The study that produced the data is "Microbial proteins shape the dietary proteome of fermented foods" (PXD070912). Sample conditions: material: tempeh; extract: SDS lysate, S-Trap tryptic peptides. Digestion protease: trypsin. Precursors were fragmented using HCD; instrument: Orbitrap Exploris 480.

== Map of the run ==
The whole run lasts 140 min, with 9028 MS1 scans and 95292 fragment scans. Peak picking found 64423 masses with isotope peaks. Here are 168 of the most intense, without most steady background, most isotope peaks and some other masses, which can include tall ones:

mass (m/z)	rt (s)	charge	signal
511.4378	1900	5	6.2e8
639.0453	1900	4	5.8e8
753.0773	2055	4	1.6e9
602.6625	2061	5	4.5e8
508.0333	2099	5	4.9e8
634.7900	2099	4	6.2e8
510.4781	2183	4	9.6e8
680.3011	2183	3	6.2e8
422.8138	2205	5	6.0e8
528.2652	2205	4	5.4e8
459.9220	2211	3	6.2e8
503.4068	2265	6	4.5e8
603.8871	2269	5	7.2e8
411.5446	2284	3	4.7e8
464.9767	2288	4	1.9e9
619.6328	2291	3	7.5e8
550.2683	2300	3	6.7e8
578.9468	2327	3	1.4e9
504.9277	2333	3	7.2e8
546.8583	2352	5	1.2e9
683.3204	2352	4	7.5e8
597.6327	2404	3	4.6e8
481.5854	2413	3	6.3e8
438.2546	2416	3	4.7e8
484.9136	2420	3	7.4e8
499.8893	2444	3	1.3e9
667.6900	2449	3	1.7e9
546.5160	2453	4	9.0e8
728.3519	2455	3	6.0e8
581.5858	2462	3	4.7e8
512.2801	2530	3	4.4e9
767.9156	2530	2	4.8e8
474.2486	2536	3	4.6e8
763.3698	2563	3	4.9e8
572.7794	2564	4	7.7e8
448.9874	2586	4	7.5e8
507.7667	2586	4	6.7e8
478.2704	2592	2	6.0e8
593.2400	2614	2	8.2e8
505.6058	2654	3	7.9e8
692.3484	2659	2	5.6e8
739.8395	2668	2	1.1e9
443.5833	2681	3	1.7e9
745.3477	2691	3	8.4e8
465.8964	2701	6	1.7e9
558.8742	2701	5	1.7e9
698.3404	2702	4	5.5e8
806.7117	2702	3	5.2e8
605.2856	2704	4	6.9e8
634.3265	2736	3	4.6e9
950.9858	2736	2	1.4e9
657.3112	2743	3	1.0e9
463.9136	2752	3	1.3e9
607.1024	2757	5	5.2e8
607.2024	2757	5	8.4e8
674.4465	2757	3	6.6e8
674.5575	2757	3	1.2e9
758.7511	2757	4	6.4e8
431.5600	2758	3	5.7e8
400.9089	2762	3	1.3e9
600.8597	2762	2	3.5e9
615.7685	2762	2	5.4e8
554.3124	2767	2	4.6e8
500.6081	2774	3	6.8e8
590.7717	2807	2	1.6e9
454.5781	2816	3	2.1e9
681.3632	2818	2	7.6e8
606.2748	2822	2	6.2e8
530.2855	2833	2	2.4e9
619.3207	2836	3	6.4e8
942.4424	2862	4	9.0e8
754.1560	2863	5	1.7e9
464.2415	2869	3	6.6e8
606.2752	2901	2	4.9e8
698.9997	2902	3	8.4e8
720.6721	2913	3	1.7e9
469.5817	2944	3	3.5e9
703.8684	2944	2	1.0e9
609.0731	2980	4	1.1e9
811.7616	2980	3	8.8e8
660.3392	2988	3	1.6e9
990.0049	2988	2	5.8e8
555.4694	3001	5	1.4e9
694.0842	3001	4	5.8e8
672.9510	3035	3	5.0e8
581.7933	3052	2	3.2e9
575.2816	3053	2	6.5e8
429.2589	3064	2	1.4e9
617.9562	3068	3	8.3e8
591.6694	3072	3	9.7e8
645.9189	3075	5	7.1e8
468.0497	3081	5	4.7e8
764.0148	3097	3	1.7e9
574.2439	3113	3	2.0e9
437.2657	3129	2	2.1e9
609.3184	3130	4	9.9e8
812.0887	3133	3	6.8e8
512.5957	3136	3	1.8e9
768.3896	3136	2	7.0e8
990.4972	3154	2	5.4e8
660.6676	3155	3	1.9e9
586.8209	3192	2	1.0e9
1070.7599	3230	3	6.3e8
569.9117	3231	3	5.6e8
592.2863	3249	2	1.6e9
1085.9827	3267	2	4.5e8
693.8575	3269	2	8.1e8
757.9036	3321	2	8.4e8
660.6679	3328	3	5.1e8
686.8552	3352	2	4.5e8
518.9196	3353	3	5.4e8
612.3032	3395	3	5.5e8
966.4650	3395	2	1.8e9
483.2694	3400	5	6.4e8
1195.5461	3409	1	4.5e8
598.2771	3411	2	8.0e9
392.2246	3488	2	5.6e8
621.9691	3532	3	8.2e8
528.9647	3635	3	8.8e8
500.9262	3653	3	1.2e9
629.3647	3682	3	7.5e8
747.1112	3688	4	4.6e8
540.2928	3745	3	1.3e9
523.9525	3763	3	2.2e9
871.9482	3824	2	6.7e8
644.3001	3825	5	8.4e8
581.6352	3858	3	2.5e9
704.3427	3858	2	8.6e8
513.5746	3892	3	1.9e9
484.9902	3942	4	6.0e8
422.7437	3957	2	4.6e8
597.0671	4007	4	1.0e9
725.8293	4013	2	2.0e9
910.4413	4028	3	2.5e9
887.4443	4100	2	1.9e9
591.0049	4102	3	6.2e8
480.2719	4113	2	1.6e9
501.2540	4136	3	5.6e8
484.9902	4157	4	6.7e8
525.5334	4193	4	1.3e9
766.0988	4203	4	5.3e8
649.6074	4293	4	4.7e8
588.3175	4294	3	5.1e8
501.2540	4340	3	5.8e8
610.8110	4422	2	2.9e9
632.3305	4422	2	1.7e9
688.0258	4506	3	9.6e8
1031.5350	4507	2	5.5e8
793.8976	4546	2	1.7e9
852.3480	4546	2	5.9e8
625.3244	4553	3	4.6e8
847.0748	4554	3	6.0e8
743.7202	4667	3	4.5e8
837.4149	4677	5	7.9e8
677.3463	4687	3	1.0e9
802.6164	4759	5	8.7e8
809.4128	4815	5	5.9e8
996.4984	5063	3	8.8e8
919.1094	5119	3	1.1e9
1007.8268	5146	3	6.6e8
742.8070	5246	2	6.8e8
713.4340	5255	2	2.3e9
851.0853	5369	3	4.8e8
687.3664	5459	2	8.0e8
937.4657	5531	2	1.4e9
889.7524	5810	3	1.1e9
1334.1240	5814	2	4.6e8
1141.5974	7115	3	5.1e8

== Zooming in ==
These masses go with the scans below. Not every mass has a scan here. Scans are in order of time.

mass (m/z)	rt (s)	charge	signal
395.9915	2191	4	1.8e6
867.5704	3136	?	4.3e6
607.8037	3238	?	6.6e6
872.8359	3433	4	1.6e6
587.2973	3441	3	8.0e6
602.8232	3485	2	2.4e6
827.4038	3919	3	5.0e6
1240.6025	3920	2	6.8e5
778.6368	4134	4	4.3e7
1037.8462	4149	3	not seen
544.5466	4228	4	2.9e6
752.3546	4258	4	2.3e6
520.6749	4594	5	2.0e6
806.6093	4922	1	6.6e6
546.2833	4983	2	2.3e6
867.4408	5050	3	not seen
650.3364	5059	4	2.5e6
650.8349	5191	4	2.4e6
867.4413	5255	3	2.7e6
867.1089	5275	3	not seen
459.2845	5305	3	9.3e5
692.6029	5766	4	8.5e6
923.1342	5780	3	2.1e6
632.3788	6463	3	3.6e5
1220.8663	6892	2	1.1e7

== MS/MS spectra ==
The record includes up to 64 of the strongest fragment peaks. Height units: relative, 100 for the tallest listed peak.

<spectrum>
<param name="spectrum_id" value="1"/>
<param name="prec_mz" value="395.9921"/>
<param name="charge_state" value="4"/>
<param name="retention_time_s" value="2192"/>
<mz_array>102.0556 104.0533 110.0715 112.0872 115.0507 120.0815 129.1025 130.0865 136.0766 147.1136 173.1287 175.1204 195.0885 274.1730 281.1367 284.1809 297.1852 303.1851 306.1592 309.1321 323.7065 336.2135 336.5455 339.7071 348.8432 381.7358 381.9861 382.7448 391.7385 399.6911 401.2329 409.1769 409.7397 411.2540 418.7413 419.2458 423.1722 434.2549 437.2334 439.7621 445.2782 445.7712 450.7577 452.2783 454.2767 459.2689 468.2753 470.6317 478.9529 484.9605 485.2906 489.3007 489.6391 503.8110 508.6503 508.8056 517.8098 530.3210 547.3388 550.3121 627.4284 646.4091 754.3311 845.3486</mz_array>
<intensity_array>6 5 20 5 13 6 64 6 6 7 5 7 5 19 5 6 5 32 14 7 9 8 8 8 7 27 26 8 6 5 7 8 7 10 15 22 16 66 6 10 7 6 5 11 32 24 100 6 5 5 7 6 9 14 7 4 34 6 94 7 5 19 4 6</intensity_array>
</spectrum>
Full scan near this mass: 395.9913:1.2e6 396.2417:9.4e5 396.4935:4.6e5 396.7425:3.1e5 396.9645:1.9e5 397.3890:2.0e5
Best candidate: GGGHKIKGTVVLMRK
Match confidence: confident, 99%
Peak identities:
| m/z | ion |
|---|---|
| 104.0533 | Imm-M |
| 110.0715 | Imm-H |
| 112.0872 | Imm-R-NH3 |
| 115.0507 | b2 |
| 129.1025 | y1-H2O |
| 130.0865 | y1-NH3 |
| 147.1136 | y1 |
| 195.0885 | GH internal |
| 274.1730 | y4²⁺ |
| 281.1367 | a4 |
| 309.1321 | b4 |
| 323.7065 | y5²⁺ |
| 339.7071 | b7²⁺ |
| 381.7358 | y14⁴⁺ |
| 381.9861 | y14⁴⁺ isotope |
| 391.7385 | precursor-NH3⁴⁺ |
| 401.2329 | LMR internal |
| 409.7397 | b9-H2O²⁺ |
| 418.7413 | b9²⁺ |
| 434.2549 | y3 |
| 437.2334 | b5 |
| 452.2783 | y8²⁺ |
| 459.2689 | b10-H2O²⁺ |
| 468.2753 | b10²⁺ |
| 470.6317 | y12³⁺ |
| 478.9529 | b14³⁺ |
| 489.6391 | y13³⁺ |
| 508.6503 | y14³⁺ |
| 508.8056 | b11-H2O²⁺ |
| 517.8098 | b11²⁺ |
| 530.3210 | y4-NH3 |
| 547.3388 | y4 |
| 550.3121 | b6 |
| 646.4091 | y5 |

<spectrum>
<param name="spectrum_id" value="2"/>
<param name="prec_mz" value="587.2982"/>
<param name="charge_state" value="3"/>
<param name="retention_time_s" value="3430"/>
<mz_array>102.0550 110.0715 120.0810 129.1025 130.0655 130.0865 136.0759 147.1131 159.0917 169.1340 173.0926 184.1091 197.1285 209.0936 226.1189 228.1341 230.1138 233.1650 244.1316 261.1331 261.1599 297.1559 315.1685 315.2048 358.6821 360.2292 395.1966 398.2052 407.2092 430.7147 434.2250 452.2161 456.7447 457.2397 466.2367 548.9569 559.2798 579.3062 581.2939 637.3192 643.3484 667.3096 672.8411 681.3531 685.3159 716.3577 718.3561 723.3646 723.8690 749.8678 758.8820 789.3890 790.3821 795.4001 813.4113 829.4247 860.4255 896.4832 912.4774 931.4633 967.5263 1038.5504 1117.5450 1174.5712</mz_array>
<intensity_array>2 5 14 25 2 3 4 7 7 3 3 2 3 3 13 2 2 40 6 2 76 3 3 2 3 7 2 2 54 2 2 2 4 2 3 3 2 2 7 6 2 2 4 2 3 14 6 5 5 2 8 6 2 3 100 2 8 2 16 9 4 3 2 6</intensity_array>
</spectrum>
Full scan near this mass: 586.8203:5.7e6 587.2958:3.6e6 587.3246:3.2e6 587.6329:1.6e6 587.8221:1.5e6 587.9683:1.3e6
Best candidate: DKATAVGWAAAHFSAEK
Match confidence: confident, 99%
Peak identities:
| m/z | ion |
|---|---|
| 102.0550 | Imm-E |
| 110.0715 | Imm-H |
| 120.0810 | Imm-F |
| 129.1025 | y1-H2O |
| 130.0865 | y1-NH3 |
| 147.1131 | y1 |
| 159.0917 | Imm-W |
| 226.1189 | b2-H2O |
| 228.1341 | AVG internal |
| 244.1316 | b2 |
| 297.1559 | b3-H2O |
| 315.1685 | b3 |
| 395.1966 | y7²⁺ |
| 398.2052 | b4-H2O |
| 430.7147 | y8²⁺ |
| 434.2250 | y4 |
| 466.2367 | y9²⁺ |
| 548.9569 | y16³⁺ |
| 559.2798 | y10²⁺ |
| 581.2939 | y5 |
| 637.3192 | y12²⁺ |
| 643.3484 | b7 |
| 672.8411 | y13²⁺ |
| 718.3561 | y6 |
| 723.3646 | y14²⁺ |
| 723.8690 | y14²⁺ isotope |
| 749.8678 | y15-H2O²⁺ |
| 758.8820 | y15²⁺ |
| 789.3890 | y7 |
| 829.4247 | b8 |
| 860.4255 | y8 |
| 931.4633 | y9 |
| 1117.5450 | y10 |
| 1174.5712 | y11 |
Probably mixed in: FLVPPQESQK (2+, m/z 586.82): b2 261.1599, b3 360.2292, y6 716.3577, y7 813.4113, y8 912.4774

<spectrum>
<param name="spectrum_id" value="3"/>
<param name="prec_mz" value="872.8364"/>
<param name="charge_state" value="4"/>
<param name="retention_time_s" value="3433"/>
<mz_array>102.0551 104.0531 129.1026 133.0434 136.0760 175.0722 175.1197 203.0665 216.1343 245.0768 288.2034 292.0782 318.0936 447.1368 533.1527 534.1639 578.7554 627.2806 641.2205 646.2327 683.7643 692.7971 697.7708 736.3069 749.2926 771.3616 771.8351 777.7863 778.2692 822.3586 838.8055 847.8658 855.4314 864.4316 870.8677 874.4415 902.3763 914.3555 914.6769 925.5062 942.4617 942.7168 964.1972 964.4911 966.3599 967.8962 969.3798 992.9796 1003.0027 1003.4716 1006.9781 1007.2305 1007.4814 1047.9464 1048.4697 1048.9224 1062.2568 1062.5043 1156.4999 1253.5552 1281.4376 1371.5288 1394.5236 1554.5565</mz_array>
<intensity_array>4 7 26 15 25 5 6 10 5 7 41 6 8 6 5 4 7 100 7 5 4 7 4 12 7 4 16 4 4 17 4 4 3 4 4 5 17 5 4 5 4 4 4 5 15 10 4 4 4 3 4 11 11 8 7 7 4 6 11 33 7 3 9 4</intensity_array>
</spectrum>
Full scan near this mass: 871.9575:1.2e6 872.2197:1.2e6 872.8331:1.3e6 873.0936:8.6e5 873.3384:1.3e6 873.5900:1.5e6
Best candidate: SDDESSKPC[+57.0215]C[+57.0215]DLC[+57.0215]MC[+57.0215]TASMPPQC[+57.0215]HC[+57.0215]ADIR
Match confidence: confident, 99%
Peak identities:
| m/z | ion |
|---|---|
| 102.0551 | Imm-E |
| 104.0531 | Imm-M |
| 133.0434 | Imm-C(cam) |
| 175.0722 | a2 |
| 175.1197 | y1 |
| 203.0665 | b2 |
| 216.1343 | SK internal |
| 245.0768 | DE internal |
| 288.2034 | y2 |
| 292.0782 | C[+57.0215]M internal |
| 318.0936 | b3 |
| 447.1368 | b4 |
| 533.1527 | PC[+57.0215]C[+57.0215]D internal |
| 534.1639 | b5 |
| 578.7554 | y9²⁺ |
| 627.2806 | y10²⁺ |
| 641.2205 | b11²⁺ |
| 646.2327 | PC[+57.0215]C[+57.0215]DL internal |
| 692.7971 | y11²⁺ |
| 697.7708 | b12²⁺ |
| 749.2926 | b7 |
| 771.3616 | y6 |
| 771.8351 | y13²⁺ |
| 777.7863 | b13²⁺ |
| 822.3586 | y14²⁺ |
| 902.3763 | y15²⁺ |
| 914.3555 | y7-NH3 |
| 967.8962 | y16²⁺ |
| 1156.4999 | y9 |
| 1253.5552 | y10 |
| 1281.4376 | b11 |
| 1394.5236 | b12 |
| 1554.5565 | b13 |

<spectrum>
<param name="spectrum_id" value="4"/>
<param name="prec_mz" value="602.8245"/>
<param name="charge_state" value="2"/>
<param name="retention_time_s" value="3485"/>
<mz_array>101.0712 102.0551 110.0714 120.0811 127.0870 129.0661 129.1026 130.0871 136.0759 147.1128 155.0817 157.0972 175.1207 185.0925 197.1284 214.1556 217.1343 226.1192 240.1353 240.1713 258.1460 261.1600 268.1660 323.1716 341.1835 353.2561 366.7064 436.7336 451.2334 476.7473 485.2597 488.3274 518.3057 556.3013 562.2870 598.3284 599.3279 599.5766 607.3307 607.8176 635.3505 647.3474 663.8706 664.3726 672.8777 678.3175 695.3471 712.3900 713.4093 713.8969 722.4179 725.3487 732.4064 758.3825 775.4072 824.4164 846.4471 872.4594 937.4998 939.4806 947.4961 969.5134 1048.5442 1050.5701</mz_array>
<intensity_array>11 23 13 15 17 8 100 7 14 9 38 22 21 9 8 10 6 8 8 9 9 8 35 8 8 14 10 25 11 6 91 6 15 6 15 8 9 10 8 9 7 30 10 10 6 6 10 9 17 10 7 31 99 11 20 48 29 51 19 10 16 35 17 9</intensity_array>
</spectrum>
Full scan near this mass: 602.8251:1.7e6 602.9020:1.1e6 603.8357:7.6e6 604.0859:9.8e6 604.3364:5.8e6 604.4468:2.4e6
Best candidate: GVTTNPAIFER
Match confidence: confident, 99%
Peak identities:
| m/z | ion |
|---|---|
| 102.0551 | Imm-E |
| 120.0811 | Imm-F |
| 129.1026 | a2 |
| 157.0972 | b2 |
| 175.1207 | y1 |
| 240.1353 | b3-H2O |
| 258.1460 | b3 |
| 341.1835 | b4-H2O |
| 366.7064 | y6²⁺ |
| 451.2334 | y3 |
| 635.3505 | y5 |
| 732.4064 | y6 |
| 846.4471 | y7 |
| 947.4961 | y8 |
| 1048.5442 | y9 |

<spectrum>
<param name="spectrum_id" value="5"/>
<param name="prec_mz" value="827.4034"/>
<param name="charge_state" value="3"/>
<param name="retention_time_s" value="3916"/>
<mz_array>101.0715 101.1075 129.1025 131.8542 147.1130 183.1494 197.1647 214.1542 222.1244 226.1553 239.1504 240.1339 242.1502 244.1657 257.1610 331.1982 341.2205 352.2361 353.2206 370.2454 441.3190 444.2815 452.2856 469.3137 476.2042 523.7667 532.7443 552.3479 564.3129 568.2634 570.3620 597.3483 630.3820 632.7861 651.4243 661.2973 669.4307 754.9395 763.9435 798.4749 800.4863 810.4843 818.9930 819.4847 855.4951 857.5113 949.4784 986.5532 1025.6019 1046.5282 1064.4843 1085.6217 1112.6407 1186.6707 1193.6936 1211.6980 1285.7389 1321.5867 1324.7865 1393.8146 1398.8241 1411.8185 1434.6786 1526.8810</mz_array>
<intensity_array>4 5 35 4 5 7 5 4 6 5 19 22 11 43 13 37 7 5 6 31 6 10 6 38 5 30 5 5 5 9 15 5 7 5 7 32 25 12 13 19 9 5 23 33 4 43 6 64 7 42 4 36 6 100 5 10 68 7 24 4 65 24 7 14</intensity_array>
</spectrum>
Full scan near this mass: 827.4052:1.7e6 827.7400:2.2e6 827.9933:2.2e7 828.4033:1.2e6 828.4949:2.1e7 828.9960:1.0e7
Best candidate: SVEMHHEALTEGLPGDNVGFNVK
Match confidence: tentative, 40%
Not ruled out: other [tentative, 60%]
Peak identities:
| m/z | ion |
|---|---|
| 101.1075 | Imm-K |
| 129.1025 | y1-H2O |
| 147.1130 | y1 |
| 523.7667 | y10²⁺ |
| 564.3129 | y5 |
| 568.2634 | b10²⁺ |
| 632.7861 | b11²⁺ |
| 661.2973 | b12²⁺ |
| 949.4784 | y9 |
| 1046.5282 | y10 |
| 1321.5867 | b12 |
| 1434.6786 | b13 |

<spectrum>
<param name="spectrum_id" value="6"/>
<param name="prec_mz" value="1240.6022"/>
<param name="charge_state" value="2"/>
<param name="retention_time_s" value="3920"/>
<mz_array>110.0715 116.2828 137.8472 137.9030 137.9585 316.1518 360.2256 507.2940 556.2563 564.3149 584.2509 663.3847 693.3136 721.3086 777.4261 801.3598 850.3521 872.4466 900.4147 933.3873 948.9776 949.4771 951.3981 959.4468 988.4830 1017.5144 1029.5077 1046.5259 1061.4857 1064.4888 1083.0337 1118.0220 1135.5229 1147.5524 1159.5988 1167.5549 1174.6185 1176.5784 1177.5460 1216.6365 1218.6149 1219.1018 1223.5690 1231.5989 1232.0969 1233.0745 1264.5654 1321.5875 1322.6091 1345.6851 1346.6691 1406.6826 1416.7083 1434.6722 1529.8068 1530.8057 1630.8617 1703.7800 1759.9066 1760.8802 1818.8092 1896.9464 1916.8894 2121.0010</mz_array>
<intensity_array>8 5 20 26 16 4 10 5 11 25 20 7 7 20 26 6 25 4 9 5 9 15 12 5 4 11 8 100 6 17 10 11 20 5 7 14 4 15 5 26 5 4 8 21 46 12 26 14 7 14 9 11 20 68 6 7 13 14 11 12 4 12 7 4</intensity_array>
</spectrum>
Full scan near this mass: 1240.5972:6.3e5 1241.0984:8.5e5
Best candidate: SVEMHHEALTEGLPGDNVGFNVK
Match confidence: leaning, 75%
Not ruled out: other [doubtful, 25%]
Peak identities:
| m/z | ion |
|---|---|
| 110.0715 | Imm-H |
| 316.1518 | b3 |
| 360.2256 | y3 |
| 507.2940 | y4 |
| 556.2563 | a5 |
| 564.3149 | y5 |
| 584.2509 | b5 |
| 663.3847 | y6 |
| 693.3136 | a6 |
| 721.3086 | b6 |
| 777.4261 | y7 |
| 850.3521 | b7 |
| 900.4147 | b17-H2O²⁺ |
| 948.9776 | y18²⁺ |
| 949.4771 | y9 |
| 1017.5144 | y19²⁺ |
| 1029.5077 | y10-NH3 |
| 1046.5259 | y10 |
| 1083.0337 | y20²⁺ |
| 1118.0220 | b21²⁺ |
| 1135.5229 | b10 |
| 1147.5524 | y21²⁺ |
| 1159.5988 | y11 |
| 1167.5549 | b22²⁺ |
| 1216.6365 | y12 |
| 1231.5989 | precursor-H2O²⁺ |
| 1232.0969 | precursor-NH3²⁺ |
| 1264.5654 | b11 |
| 1321.5875 | b12 |
| 1345.6851 | y13 |
| 1406.6826 | a13 |
| 1434.6722 | b13 |
| 1630.8617 | y16 |
| 1703.7800 | b16 |
| 1759.9066 | y17 |
| 1896.9464 | y18 |
| 1916.8894 | b18 |
| 2121.0010 | b20 |

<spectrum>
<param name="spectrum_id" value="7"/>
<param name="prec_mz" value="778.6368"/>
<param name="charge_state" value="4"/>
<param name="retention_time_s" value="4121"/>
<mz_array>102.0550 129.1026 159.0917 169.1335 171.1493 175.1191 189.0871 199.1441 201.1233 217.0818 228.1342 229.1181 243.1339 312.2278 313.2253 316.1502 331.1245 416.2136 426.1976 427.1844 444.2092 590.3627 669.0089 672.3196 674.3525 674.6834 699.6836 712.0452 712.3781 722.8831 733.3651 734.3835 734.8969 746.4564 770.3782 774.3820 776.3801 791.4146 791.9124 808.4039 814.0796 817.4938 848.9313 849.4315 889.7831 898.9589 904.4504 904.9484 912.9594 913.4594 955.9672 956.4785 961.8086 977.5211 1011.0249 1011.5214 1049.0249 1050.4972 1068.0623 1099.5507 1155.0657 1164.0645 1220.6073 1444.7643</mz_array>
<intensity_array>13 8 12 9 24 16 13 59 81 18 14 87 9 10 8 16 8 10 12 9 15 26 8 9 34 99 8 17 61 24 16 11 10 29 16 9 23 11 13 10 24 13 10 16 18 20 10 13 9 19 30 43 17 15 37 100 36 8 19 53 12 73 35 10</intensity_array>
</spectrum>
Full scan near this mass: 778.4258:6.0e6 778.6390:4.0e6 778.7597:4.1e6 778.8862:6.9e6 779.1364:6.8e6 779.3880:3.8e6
Best candidate: VESEGGLIETWNSQHPELQC[+57.0215]AGVTVSKR
Match confidence: confident, 99%
Peak identities:
| m/z | ion |
|---|---|
| 102.0550 | Imm-E |
| 159.0917 | Imm-W |
| 175.1191 | y1 |
| 189.0871 | ES-CO internal |
| 201.1233 | a2 |
| 217.0818 | ES internal |
| 228.1342 | GGL internal |
| 229.1181 | b2 |
| 243.1339 | IE internal |
| 316.1502 | b3 |
| 331.1245 | SEGG internal |
| 427.1844 | b4-H2O |
| 590.3627 | y5 |
| 672.3196 | b7 |
| 674.3525 | y12²⁺ |
| 699.6836 | y18³⁺ |
| 722.8831 | y13²⁺ |
| 733.3651 | y19³⁺ |
| 746.4564 | y7 |
| 774.3820 | precursor-NH3⁴⁺ |
| 776.3801 | y20³⁺ |
| 791.4146 | y14²⁺ |
| 791.9124 | y14²⁺ isotope |
| 814.0796 | y21³⁺ |
| 817.4938 | y8 |
| 889.7831 | y24³⁺ |
| 898.9589 | y16²⁺ |
| 961.8086 | y26³⁺ |
| 977.5211 | y9 |
| 1049.0249 | y18²⁺ |
| 1099.5507 | y19²⁺ |
| 1155.0657 | y20-H2O²⁺ |
| 1164.0645 | y20²⁺ |
| 1220.6073 | y21²⁺ |
| 1444.7643 | y13 |

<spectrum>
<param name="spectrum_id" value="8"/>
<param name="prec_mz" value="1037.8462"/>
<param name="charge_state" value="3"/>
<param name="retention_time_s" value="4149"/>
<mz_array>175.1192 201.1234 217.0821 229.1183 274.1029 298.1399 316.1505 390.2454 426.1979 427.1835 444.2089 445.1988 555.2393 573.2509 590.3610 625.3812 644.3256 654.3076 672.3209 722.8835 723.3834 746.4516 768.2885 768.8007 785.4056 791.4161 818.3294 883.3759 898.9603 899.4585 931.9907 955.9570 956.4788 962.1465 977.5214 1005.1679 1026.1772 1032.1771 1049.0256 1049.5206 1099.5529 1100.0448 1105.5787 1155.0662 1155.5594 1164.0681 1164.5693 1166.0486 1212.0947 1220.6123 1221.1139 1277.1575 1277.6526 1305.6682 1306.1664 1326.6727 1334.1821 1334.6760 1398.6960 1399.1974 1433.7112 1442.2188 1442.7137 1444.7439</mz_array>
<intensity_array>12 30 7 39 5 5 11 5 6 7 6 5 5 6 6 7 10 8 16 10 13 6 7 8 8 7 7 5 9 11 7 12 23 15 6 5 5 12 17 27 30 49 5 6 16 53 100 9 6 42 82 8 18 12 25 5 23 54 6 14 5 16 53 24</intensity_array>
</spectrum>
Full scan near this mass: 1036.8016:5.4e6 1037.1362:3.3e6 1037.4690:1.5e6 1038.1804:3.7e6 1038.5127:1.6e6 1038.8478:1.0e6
The same neutral mass as scan 7, in a different charge state and at about the same time. The peaks in common include scan 7's y13, y13²⁺, y14²⁺, y16²⁺, y18²⁺, y19²⁺, y20²⁺ and y21²⁺.
Best candidate: VESEGGLIETWNSQHPELQC[+57.0215]AGVTVSKR
Match confidence: confident, 99%
Peak identities:
| m/z | ion |
|---|---|
| 175.1192 | y1 |
| 201.1234 | a2 |
| 217.0821 | ES internal |
| 229.1183 | b2 |
| 274.1029 | SEG internal |
| 298.1399 | b3-H2O |
| 316.1505 | b3 |
| 390.2454 | y3 |
| 427.1835 | b4-H2O |
| 445.1988 | b4 |
| 590.3610 | y5 |
| 644.3256 | a7 |
| 654.3076 | b7-H2O |
| 672.3209 | b7 |
| 722.8835 | y13²⁺ |
| 723.3834 | y13²⁺ isotope |
| 746.4516 | y7 |
| 785.4056 | b8 |
| 791.4161 | y14²⁺ |
| 898.9603 | y16²⁺ |
| 899.4585 | y16²⁺ isotope |
| 977.5214 | y9 |
| 1032.1771 | precursor-NH3³⁺ |
| 1049.0256 | y18²⁺ |
| 1049.5206 | y18²⁺ isotope |
| 1099.5529 | y19²⁺ |
| 1100.0448 | y19²⁺ isotope |
| 1105.5787 | y10 |
| 1155.0662 | y20-H2O²⁺ |
| 1155.5594 | y20-NH3²⁺ |
| 1164.0681 | y20²⁺ |
| 1164.5693 | y20²⁺ isotope |
| 1212.0947 | y21-NH3²⁺ |
| 1220.6123 | y21²⁺ |
| 1221.1139 | y21²⁺ isotope |
| 1277.1575 | y22²⁺ |
| 1277.6526 | y22²⁺ isotope |
| 1305.6682 | y23²⁺ |
| 1306.1664 | y23²⁺ isotope |
| 1334.1821 | y24²⁺ |
| 1334.6760 | y24²⁺ isotope |
| 1398.6960 | y25²⁺ |
| 1399.1974 | y25²⁺ isotope |
| 1433.7112 | y26-NH3²⁺ |
| 1442.2188 | y26²⁺ |
| 1442.7137 | y26²⁺ isotope |
| 1444.7439 | y13 |

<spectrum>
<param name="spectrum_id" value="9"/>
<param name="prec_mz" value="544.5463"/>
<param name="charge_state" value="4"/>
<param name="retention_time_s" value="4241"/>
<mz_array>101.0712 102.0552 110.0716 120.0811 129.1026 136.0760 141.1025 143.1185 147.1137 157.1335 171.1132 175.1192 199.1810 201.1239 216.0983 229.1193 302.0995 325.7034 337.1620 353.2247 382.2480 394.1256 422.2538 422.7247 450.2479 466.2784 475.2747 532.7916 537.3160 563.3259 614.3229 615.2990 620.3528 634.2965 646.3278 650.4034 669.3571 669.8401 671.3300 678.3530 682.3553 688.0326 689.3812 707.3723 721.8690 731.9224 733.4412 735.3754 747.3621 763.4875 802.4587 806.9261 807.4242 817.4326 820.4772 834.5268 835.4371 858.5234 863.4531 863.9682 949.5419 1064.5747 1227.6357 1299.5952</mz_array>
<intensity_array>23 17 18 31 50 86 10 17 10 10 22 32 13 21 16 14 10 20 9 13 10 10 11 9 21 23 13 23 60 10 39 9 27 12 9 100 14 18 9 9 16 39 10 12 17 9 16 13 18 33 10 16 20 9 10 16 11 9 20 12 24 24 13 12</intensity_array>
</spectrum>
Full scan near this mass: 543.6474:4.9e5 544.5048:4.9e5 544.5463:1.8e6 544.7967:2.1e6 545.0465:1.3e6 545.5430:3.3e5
Best candidate: LGAAHLGLSQYDDAILAYKR
Match confidence: confident, 99%
Peak identities:
| m/z | ion |
|---|---|
| 101.0712 | Imm-Q |
| 110.0716 | Imm-H |
| 136.0760 | Imm-Y |
| 143.1185 | a2 |
| 171.1132 | b2 |
| 175.1192 | y1 |
| 201.1239 | LS internal |
| 216.0983 | SQ internal |
| 302.0995 | DDA internal |
| 325.7034 | y5²⁺ |
| 337.1620 | GAAH internal |
| 382.2480 | y6²⁺ |
| 394.1256 | YDD internal |
| 422.2538 | a5 |
| 450.2479 | b5 |
| 466.2784 | y3 |
| 475.2747 | y8²⁺ |
| 532.7916 | y9²⁺ |
| 537.3160 | y4 |
| 563.3259 | b6 |
| 614.3229 | y10²⁺ |
| 620.3528 | b7 |
| 650.4034 | y5 |
| 669.3571 | y11-H2O²⁺ |
| 669.8401 | y11-NH3²⁺ |
| 671.3300 | b13²⁺ |
| 678.3530 | y11²⁺ |
| 688.0326 | y19³⁺ |
| 721.8690 | y12²⁺ |
| 733.4412 | b8 |
| 763.4875 | y6 |
| 802.4587 | b9-H2O |
| 806.9261 | y14²⁺ |
| 807.4242 | y14²⁺ isotope |
| 820.4772 | b9 |
| 834.5268 | y7 |
| 863.4531 | y15²⁺ |
| 949.5419 | y8 |
| 1064.5747 | y9 |
| 1227.6357 | y10 |

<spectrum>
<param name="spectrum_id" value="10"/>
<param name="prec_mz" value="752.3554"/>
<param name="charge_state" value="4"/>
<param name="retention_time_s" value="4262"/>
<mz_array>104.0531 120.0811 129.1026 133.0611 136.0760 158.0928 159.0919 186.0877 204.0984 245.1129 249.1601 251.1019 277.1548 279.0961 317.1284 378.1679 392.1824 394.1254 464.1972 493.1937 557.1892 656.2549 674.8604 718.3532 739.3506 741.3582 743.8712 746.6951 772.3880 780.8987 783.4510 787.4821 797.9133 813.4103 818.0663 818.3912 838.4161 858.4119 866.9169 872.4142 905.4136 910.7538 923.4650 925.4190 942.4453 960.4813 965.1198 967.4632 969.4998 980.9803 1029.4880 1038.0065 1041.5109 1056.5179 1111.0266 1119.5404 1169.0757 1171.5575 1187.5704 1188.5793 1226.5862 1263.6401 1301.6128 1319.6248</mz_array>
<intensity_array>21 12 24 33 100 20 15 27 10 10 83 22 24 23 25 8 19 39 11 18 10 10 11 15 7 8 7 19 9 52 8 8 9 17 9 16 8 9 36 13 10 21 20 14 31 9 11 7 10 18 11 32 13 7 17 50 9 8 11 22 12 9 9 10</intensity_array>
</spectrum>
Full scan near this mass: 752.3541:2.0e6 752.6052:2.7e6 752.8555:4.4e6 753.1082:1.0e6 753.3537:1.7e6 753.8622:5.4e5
Best candidate: IYDYDVYNDLGDPDKGENHARPVLGGN
Match confidence: confident, 99%
Peak identities:
| m/z | ion |
|---|---|
| 133.0611 | y1 |
| 136.0760 | Imm-Y |
| 249.1601 | a2 |
| 277.1548 | b2 |
| 378.1679 | YDV internal |
| 392.1824 | b3 |
| 394.1254 | DYD internal |
| 493.1937 | DYDV internal |
| 557.1892 | YDYD internal |
| 674.8604 | y13²⁺ |
| 746.6951 | y21³⁺ |
| 772.3880 | y15-NH3²⁺ |
| 780.8987 | y15²⁺ |
| 783.4510 | y8 |
| 818.0663 | y23³⁺ |
| 838.4161 | y16²⁺ |
| 858.4119 | y17-NH3²⁺ |
| 866.9169 | y17²⁺ |
| 872.4142 | y24³⁺ |
| 910.7538 | y25³⁺ |
| 923.4650 | y18²⁺ |
| 965.1198 | y26³⁺ |
| 980.9803 | y19²⁺ |
| 1029.4880 | y20-NH3²⁺ |
| 1038.0065 | y20²⁺ |
| 1111.0266 | y21-NH3²⁺ |
| 1119.5404 | y21²⁺ |
| 1169.0757 | y22²⁺ |
| 1226.5862 | y23²⁺ |

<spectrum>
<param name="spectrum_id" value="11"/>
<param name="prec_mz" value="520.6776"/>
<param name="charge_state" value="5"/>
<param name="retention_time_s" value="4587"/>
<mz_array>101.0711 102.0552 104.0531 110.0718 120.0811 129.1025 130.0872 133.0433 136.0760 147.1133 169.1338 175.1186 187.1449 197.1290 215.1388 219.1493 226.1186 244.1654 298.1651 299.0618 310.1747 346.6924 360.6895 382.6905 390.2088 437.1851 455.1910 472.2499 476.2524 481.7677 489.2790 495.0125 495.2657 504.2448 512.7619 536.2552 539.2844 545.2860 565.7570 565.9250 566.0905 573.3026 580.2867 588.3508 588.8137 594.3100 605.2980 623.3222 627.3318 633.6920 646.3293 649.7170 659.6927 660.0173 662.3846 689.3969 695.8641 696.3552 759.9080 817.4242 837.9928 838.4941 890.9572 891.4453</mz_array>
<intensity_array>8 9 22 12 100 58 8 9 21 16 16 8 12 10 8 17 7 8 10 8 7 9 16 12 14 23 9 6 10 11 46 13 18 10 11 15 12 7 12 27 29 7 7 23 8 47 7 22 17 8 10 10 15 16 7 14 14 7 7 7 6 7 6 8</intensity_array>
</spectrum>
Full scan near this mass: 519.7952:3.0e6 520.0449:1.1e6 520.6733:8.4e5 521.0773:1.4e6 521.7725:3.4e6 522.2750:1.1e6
Best candidate: FKAEFPIFDKVDVNGDNAAPLYK with an M+1 precursor
Match confidence: tentative, 60%
Not ruled out: FKAEFPIFDKVDVN[+0.9840]GDNAAPLYK [doubtful, 15%]; other [doubtful, 25%]
Peak identities (top candidate):
| m/z | ion |
|---|---|
| 102.0552 | Imm-E |
| 120.0811 | Imm-F |
| 129.1025 | y1-H2O |
| 130.0872 | y1-NH3 |
| 136.0760 | Imm-Y |
| 147.1133 | y1 |
| 310.1747 | y2 |
| 360.6895 | b6²⁺ |
| 476.2524 | b4 |
| 481.7677 | b8-H2O²⁺ |
| 539.2844 | b9-H2O²⁺ |
| 605.2980 | b5-H2O |
| 623.3222 | b5 |
| 646.3293 | b17³⁺ |
| 662.3846 | y6 |
| 759.9080 | b13-H2O²⁺ |
| 817.4242 | b14-NH3²⁺ |
| 891.4453 | y8 |

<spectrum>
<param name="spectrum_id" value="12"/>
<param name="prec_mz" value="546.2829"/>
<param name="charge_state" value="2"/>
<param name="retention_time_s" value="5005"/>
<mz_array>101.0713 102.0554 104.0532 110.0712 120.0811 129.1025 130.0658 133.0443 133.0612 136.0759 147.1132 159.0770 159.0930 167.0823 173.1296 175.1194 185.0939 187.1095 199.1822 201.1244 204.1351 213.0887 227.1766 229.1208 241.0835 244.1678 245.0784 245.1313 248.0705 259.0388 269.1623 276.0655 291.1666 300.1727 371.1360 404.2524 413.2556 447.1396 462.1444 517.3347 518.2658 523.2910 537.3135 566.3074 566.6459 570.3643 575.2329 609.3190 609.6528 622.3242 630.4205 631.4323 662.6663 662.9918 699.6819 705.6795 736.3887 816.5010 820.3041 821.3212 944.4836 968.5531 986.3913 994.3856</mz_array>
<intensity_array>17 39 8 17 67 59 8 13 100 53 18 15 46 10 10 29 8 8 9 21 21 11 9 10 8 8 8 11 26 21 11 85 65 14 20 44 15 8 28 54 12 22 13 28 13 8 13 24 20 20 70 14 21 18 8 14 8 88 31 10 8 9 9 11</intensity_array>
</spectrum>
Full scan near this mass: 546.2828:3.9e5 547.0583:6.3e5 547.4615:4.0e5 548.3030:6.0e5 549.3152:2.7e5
Best candidate: DC[+57.0215]WLIISGK
Match confidence: confident, 99%
Peak identities:
| m/z | ion |
|---|---|
| 129.1025 | y1-H2O |
| 133.0443 | Imm-C(cam) |
| 147.1132 | y1 |
| 159.0930 | Imm-W |
| 187.1095 | y2-NH3 |
| 204.1351 | y2 |
| 248.0705 | a2 |
| 276.0655 | b2 |
| 291.1666 | y3 |
| 404.2524 | y4 |
| 413.2556 | WLI internal |
| 462.1444 | b3 |
| 517.3347 | y5 |
| 575.2329 | b4 |
| 630.4205 | y6 |
| 816.5010 | y7 |

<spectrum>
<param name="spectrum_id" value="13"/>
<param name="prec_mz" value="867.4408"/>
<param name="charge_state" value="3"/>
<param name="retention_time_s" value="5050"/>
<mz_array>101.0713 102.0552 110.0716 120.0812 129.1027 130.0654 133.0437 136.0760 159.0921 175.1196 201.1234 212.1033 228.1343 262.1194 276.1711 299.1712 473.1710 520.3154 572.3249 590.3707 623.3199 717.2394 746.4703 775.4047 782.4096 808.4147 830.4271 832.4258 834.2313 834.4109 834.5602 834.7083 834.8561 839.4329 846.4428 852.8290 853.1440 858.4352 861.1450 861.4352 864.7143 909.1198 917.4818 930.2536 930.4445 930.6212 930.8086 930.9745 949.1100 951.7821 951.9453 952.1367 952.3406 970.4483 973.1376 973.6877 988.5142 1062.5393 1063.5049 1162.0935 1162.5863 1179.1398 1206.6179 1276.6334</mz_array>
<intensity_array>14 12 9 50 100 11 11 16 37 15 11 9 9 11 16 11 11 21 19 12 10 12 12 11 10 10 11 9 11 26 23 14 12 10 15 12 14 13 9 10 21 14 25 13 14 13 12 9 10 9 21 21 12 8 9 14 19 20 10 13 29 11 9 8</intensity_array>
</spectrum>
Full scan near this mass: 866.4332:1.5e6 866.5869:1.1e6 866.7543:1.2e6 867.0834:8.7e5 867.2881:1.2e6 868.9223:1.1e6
Best candidate: FKAEFPIFDKVDVN[+0.9840]GDNAAPLYK with an M+1 precursor
Match confidence: tentative, 40%
Not ruled out: FKAEFPIFDKVDVNGDNAAPLYK with an M+2 precursor [doubtful, 15%]; FKAEFPIFDKVDVNGDN[+0.9840]AAPLYK with an M+1 precursor [doubtful, 5%]; other [tentative, 40%]
Peak identities (top candidate):
| m/z | ion |
|---|---|
| 102.0552 | Imm-E |
| 120.0812 | Imm-F |
| 129.1027 | y1-H2O |
| 136.0760 | Imm-Y |
| 276.1711 | b2 |
| 520.3154 | y4 |
| 623.3199 | b5 |
| 861.4352 | precursor-NH3³⁺ |
| 1062.5393 | y19²⁺ |
| 1063.5049 | y10 |
| 1162.5863 | y11 |
| 1206.6179 | b10-NH3 |

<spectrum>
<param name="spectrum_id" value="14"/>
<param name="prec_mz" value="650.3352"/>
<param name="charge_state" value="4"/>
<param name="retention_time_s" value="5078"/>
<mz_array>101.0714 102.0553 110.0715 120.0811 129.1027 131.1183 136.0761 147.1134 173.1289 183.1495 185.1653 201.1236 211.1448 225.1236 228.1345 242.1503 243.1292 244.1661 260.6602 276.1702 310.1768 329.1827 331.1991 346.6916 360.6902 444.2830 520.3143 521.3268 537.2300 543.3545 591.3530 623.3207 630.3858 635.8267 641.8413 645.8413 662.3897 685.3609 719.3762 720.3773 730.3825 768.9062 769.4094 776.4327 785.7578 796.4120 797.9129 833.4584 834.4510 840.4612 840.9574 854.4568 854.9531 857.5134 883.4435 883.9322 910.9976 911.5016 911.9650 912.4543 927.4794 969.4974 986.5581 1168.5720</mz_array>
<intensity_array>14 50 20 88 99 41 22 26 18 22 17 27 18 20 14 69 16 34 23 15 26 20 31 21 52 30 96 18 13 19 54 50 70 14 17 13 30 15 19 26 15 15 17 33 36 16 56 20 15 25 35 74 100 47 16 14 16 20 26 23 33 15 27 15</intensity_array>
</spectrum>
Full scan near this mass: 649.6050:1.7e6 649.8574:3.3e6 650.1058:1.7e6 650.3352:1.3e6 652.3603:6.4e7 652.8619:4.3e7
Best candidate: FKAEFPIFDKVDVNGDNAAPLYK
Match confidence: confident, 99%
Peak identities:
| m/z | ion |
|---|---|
| 102.0553 | Imm-E |
| 120.0811 | Imm-F |
| 129.1027 | y1-H2O |
| 136.0761 | Imm-Y |
| 147.1134 | y1 |
| 260.6602 | y4²⁺ |
| 276.1702 | b2 |
| 310.1768 | y2 |
| 360.6902 | b6²⁺ |
| 520.3143 | y4 |
| 591.3530 | y5 |
| 623.3207 | b5 |
| 645.8413 | precursor-H2O⁴⁺ |
| 662.3897 | y6 |
| 719.3762 | b12²⁺ |
| 720.3773 | b6 |
| 768.9062 | b13²⁺ |
| 769.4094 | b13²⁺ isotope |
| 776.4327 | y7 |
| 833.4584 | b7 |
| 883.4435 | y16²⁺ |
| 911.9650 | b16²⁺ |
Probably mixed in: LQSPDDERKQIVTVEGGLSVISPK (4+, m/z 649.60): b2 242.1503, y2 244.1661, b3 329.1827, y3 331.1991, y4 444.2830, y5 543.3545, y6 630.3858, y9 857.5134, y10 986.5581

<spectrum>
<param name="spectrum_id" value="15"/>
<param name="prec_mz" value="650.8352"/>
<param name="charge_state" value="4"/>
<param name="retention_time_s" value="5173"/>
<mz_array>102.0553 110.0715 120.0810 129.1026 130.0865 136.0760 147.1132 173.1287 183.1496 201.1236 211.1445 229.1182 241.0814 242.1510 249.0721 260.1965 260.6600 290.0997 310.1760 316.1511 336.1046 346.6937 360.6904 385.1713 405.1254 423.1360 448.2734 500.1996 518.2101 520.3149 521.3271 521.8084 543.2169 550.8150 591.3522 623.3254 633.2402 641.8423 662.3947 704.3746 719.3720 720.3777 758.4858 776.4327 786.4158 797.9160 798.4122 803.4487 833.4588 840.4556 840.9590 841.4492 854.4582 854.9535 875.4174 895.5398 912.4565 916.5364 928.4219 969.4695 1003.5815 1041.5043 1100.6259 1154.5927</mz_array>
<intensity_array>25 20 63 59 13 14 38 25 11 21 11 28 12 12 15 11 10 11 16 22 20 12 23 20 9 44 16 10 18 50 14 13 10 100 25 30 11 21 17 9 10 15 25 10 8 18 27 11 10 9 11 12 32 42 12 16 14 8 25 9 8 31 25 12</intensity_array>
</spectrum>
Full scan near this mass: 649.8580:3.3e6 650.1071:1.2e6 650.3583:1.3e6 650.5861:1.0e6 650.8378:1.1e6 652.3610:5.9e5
Best candidate: FKAEFPIFDKVDVN[+0.9840]GDNAAPLYK with an M+1 precursor
Match confidence: fairly confident, 90%
Peak identities:
| m/z | ion |
|---|---|
| 102.0553 | Imm-E |
| 120.0810 | Imm-F |
| 129.1026 | y1-H2O |
| 130.0865 | y1-NH3 |
| 136.0760 | Imm-Y |
| 147.1132 | y1 |
| 260.6600 | y4²⁺ |
| 310.1760 | y2 |
| 360.6904 | b6²⁺ |
| 520.3149 | y4 |
| 591.3522 | y5 |
| 623.3254 | b5 |
| 662.3947 | y6 |
| 719.3720 | b12²⁺ |
| 720.3777 | b6 |
| 776.4327 | y7 |
| 833.4588 | b7 |
| 875.4174 | y16-NH3²⁺ |
| 912.4565 | b16²⁺ |
| 969.4695 | b17²⁺ |

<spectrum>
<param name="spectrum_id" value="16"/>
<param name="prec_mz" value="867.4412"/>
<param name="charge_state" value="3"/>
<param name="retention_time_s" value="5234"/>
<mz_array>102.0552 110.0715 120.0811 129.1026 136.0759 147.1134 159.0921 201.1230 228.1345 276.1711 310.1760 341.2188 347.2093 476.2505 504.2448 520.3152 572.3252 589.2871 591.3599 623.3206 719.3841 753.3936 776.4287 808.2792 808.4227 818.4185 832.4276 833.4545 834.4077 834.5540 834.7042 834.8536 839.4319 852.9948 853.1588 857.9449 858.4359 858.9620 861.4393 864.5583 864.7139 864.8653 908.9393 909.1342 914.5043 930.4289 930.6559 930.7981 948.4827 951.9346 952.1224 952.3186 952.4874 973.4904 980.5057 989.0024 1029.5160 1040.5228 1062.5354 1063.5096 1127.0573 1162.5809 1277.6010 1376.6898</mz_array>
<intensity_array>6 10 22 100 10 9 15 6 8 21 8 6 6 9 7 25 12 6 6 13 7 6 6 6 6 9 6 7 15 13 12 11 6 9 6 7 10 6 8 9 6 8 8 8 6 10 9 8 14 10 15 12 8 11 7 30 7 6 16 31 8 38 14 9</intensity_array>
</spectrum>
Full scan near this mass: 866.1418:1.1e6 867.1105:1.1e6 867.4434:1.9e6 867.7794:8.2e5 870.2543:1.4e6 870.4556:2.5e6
Best candidate: FKAEFPIFDKVDVN[+0.9840]GDNAAPLYK with an M+1 precursor
Match confidence: fairly confident, 90%
Peak identities:
| m/z | ion |
|---|---|
| 102.0552 | Imm-E |
| 120.0811 | Imm-F |
| 129.1026 | y1-H2O |
| 136.0759 | Imm-Y |
| 147.1134 | y1 |
| 276.1711 | b2 |
| 310.1760 | y2 |
| 347.2093 | b3 |
| 476.2505 | b4 |
| 520.3152 | y4 |
| 591.3599 | y5 |
| 623.3206 | b5 |
| 719.3841 | b12²⁺ |
| 776.4287 | y7 |
| 833.4545 | b7 |
| 861.4393 | precursor-NH3³⁺ |
| 948.4827 | y9 |
| 989.0024 | y18²⁺ |
| 1040.5228 | b19²⁺ |
| 1062.5354 | y19²⁺ |
| 1063.5096 | y10 |
| 1127.0573 | y20²⁺ |
| 1162.5809 | y11 |
| 1277.6010 | y12 |
| 1376.6898 | y13 |

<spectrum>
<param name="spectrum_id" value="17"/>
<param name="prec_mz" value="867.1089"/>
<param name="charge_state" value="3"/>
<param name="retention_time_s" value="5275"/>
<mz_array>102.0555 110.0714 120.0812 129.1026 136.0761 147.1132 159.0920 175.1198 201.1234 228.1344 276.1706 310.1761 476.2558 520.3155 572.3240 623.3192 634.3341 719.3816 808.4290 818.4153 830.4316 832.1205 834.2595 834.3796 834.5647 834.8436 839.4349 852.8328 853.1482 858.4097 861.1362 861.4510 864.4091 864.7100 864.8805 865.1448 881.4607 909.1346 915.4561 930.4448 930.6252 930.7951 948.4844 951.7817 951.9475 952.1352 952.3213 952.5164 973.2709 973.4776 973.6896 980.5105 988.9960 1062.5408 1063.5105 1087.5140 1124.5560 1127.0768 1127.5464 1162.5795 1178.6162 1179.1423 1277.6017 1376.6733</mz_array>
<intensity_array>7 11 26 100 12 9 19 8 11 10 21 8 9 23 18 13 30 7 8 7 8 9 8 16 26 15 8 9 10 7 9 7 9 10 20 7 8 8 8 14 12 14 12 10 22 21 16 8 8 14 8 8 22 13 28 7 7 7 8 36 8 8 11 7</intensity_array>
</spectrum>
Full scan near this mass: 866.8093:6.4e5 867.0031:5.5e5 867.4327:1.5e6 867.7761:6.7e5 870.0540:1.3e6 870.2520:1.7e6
Relative to scan 14, this peptide measures about 0.99 Da heavier. Recurring here: that scan's b2, b5, b12²⁺, y1, y2 and y4.
Best candidate: FKAEFPIFDKVDVN[+0.9840]GDNAAPLYK
Match confidence: confident, 98%
Peak identities:
| m/z | ion |
|---|---|
| 102.0555 | Imm-E |
| 120.0812 | Imm-F |
| 129.1026 | y1-H2O |
| 136.0761 | Imm-Y |
| 147.1132 | y1 |
| 276.1706 | b2 |
| 310.1761 | y2 |
| 476.2558 | b4 |
| 520.3155 | y4 |
| 623.3192 | b5 |
| 719.3816 | b12²⁺ |
| 948.4844 | y9 |
| 980.5105 | b8 |
| 988.9960 | y18²⁺ |
| 1062.5408 | y19²⁺ |
| 1063.5105 | y10 |
| 1127.0768 | y20²⁺ |
| 1162.5795 | y11 |
| 1277.6017 | y12 |
| 1376.6733 | y13 |

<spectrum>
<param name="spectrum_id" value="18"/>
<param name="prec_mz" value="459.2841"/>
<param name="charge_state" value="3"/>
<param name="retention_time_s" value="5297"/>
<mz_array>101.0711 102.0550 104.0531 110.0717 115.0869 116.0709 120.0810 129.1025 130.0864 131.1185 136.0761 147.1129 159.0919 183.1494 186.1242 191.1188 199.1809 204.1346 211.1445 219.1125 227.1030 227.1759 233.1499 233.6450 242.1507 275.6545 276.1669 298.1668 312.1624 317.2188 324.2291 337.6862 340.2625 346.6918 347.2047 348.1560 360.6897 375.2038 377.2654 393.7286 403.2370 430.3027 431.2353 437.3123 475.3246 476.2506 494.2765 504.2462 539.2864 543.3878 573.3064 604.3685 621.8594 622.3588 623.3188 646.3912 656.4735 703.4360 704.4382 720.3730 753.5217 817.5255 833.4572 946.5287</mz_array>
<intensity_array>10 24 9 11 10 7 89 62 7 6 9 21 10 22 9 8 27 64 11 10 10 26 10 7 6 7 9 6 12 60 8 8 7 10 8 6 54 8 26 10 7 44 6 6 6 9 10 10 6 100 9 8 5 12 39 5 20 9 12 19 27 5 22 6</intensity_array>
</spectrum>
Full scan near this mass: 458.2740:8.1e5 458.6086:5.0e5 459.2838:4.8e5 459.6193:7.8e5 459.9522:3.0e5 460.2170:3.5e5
Best candidate: FKAFEPILLLGK
Match confidence: confident, 99%
Peak identities:
| m/z | ion |
|---|---|
| 102.0550 | Imm-E |
| 120.0810 | Imm-F |
| 129.1025 | y1-H2O |
| 130.0864 | y1-NH3 |
| 147.1129 | y1 |
| 183.1494 | PI-CO internal |
| 186.1242 | y2-H2O |
| 191.1188 | AF-CO internal |
| 199.1809 | IL-CO internal |
| 204.1346 | y2 |
| 211.1445 | PI internal |
| 219.1125 | AF internal |
| 227.1030 | EP internal |
| 227.1759 | IL internal |
| 312.1624 | b5²⁺ |
| 317.2188 | y3 |
| 324.2291 | PIL internal |
| 340.2625 | ILL internal |
| 347.2047 | b3 |
| 348.1560 | AFE internal |
| 360.6897 | b6²⁺ |
| 377.2654 | y7²⁺ |
| 430.3027 | y4 |
| 437.3123 | PILL internal |
| 476.2506 | KAFE internal |
| 494.2765 | b4 |
| 543.3878 | y5 |
| 623.3188 | b5 |
| 656.4735 | y6 |
| 720.3730 | b6 |
| 753.5217 | y7 |
| 833.4572 | b7 |

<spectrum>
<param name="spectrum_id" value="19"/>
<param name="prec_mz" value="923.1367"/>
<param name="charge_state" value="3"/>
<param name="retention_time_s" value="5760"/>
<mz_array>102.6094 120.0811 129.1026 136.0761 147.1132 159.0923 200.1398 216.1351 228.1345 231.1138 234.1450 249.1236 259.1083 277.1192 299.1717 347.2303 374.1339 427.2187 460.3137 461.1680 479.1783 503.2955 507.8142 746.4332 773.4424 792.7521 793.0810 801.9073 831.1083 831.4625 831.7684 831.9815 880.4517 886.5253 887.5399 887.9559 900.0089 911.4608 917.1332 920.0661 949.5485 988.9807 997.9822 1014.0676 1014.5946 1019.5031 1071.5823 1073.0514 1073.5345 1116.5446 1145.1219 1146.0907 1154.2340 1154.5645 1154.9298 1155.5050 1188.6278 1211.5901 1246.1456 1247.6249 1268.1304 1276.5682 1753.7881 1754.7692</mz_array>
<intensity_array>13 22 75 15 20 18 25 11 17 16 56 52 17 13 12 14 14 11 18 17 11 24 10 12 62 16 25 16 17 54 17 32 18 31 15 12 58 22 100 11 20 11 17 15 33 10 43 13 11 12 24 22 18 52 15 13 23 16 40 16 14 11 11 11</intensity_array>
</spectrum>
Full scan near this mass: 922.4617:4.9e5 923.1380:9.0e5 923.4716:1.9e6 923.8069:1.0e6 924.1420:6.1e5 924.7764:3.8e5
Best candidate: EFDSFDEVHGLYSGGIKLPTDIISK
Match confidence: confident, 99%
Peak identities:
| m/z | ion |
|---|---|
| 120.0811 | Imm-F |
| 129.1026 | y1-H2O |
| 136.0761 | Imm-Y |
| 147.1132 | y1 |
| 216.1351 | y2-H2O |
| 228.1345 | GGI internal |
| 234.1450 | y2 |
| 249.1236 | a2 |
| 259.1083 | b2-H2O |
| 277.1192 | b2 |
| 347.2303 | y3 |
| 374.1339 | b3-H2O |
| 427.2187 | LPTD internal |
| 460.3137 | y4 |
| 461.1680 | b4-H2O |
| 479.1783 | b4 |
| 507.8142 | y9²⁺ |
| 746.4332 | y14²⁺ |
| 773.4424 | y7 |
| 792.7521 | y22³⁺ |
| 793.0810 | y22³⁺ isotope |
| 886.5253 | y8 |
| 900.0089 | y17²⁺ |
| 917.1332 | precursor-H2O³⁺ |
| 949.5485 | y18²⁺ |
| 988.9807 | b18-H2O²⁺ |
| 997.9822 | b18²⁺ |
| 1014.0676 | y19²⁺ |
| 1071.5823 | y20²⁺ |
| 1145.1219 | y21²⁺ |
| 1188.6278 | y22²⁺ |
| 1246.1456 | y23²⁺ |
| 1276.5682 | b11 |
| 1753.7881 | b16 |

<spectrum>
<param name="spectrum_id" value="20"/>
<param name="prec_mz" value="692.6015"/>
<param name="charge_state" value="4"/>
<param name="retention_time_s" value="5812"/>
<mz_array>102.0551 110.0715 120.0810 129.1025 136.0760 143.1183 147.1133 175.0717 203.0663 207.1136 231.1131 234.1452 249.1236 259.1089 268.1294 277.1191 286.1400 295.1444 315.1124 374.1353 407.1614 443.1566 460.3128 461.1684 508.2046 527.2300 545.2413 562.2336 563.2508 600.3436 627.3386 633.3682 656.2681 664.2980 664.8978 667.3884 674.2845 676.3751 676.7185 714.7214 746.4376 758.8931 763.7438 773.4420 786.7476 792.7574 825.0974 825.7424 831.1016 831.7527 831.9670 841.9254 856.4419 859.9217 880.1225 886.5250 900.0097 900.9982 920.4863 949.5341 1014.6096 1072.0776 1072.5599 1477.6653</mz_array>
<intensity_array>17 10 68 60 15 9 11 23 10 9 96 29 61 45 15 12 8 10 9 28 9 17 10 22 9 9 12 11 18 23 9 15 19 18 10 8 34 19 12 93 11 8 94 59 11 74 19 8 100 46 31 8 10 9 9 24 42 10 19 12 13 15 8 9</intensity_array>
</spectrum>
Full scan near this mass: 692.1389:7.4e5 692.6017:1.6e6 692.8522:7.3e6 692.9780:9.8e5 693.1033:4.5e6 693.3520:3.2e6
Same neutral mass as scan 19, at another charge. Recurring here: that scan's y2, y4, y7, y8, y14²⁺, y17²⁺, y18²⁺ and y22³⁺.
Best candidate: EFDSFDEVHGLYSGGIKLPTDIISK
Match confidence: confident, 99%
Peak identities:
| m/z | ion |
|---|---|
| 102.0551 | a1 |
| 110.0715 | Imm-H |
| 120.0810 | Imm-F |
| 129.1025 | y1-H2O |
| 136.0760 | Imm-Y |
| 147.1133 | y1 |
| 175.0717 | DS-CO internal |
| 203.0663 | DS internal |
| 234.1452 | y2 |
| 249.1236 | a2 |
| 259.1089 | b2-H2O |
| 277.1191 | b2 |
| 374.1353 | b3-H2O |
| 460.3128 | y4 |
| 461.1684 | b4-H2O |
| 600.3436 | y17³⁺ |
| 627.3386 | PTDIIS internal |
| 633.3682 | y18³⁺ |
| 664.8978 | y13²⁺ |
| 714.7214 | y20³⁺ |
| 746.4376 | y14²⁺ |
| 763.7438 | y21³⁺ |
| 773.4420 | y7 |
| 792.7574 | y22³⁺ |
| 831.1016 | y23³⁺ |
| 880.1225 | y24³⁺ |
| 886.5250 | y8 |
| 900.0097 | y17²⁺ |
| 949.5341 | y18²⁺ |
| 1014.6096 | y9 |

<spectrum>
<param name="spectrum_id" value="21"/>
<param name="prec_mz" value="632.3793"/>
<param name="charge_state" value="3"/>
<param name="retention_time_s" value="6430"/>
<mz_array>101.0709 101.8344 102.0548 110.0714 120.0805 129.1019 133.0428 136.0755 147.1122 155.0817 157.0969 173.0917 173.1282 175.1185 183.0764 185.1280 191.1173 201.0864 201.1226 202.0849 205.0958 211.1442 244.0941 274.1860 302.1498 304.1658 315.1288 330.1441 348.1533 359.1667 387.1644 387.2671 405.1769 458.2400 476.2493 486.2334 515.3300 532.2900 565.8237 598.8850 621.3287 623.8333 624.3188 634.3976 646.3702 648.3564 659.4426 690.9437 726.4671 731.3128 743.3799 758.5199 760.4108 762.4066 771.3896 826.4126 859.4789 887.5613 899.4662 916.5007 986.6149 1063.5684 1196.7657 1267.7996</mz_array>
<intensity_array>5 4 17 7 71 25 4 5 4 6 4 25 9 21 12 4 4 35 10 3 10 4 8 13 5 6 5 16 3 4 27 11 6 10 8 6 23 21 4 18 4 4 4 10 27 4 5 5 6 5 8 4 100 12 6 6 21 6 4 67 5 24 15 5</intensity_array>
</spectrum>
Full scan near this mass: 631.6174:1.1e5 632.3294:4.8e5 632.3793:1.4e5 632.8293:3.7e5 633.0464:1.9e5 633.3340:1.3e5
Best candidate: LSNEALAPLVEVALKLSK
Match confidence: fairly confident, 90%
Peak identities:
| m/z | ion |
|---|---|
| 102.0548 | Imm-E |
| 129.1019 | y1-H2O |
| 147.1122 | y1 |
| 173.1282 | a2 |
| 201.1226 | b2 |
| 598.8850 | y11²⁺ |
| 634.3976 | y12²⁺ |
| 659.4426 | y6 |
| 690.9437 | y13²⁺ |
| 726.4671 | y14²⁺ |
| 758.5199 | y7 |
| 887.5613 | y8 |
| 986.6149 | y9 |
| 1196.7657 | y11 |
| 1267.7996 | y12 |
Probably mixed in: EAFGVNMQIVR (2+, m/z 632.33): y1 175.1185, b2 201.0864, y2 274.1860, b3 348.1533, b4 405.1769, y4 515.3300, y5 646.3702, y6 760.4108, y7 859.4789, y8 916.5007, y9 1063.5684

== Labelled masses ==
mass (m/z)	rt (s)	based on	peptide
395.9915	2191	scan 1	GGGHKIKGTVVLMRK
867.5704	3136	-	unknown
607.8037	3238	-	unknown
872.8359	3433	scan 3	SDDESSKPC[+57.0215]C[+57.0215]DLC[+57.0215]MC[+57.0215]TASMPPQC[+57.0215]HC[+57.0215]ADIR
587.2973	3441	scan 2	DKATAVGWAAAHFSAEK
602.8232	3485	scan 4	GVTTNPAIFER
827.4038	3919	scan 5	SVEMHHEALTEGLPGDNVGFNVK (only a guess)
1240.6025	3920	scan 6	SVEMHHEALTEGLPGDNVGFNVK (uncertain)
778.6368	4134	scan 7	VESEGGLIETWNSQHPELQC[+57.0215]AGVTVSKR
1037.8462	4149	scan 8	VESEGGLIETWNSQHPELQC[+57.0215]AGVTVSKR
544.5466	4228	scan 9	LGAAHLGLSQYDDAILAYKR
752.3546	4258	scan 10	IYDYDVYNDLGDPDKGENHARPVLGGN
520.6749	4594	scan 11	FKAEFPIFDKVDVNGDNAAPLYK with an M+1 precursor (uncertain)
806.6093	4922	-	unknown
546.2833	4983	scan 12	DC[+57.0215]WLIISGK
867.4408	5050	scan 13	FKAEFPIFDKVDVN[+0.9840]GDNAAPLYK with an M+1 precursor (only a guess)
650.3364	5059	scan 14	FKAEFPIFDKVDVNGDNAAPLYK
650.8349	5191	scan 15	FKAEFPIFDKVDVN[+0.9840]GDNAAPLYK with an M+1 precursor
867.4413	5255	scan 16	FKAEFPIFDKVDVN[+0.9840]GDNAAPLYK with an M+1 precursor
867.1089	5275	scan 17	FKAEFPIFDKVDVN[+0.9840]GDNAAPLYK
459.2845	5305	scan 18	FKAFEPILLLGK
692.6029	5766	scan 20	EFDSFDEVHGLYSGGIKLPTDIISK
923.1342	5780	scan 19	EFDSFDEVHGLYSGGIKLPTDIISK
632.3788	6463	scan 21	LSNEALAPLVEVALKLSK
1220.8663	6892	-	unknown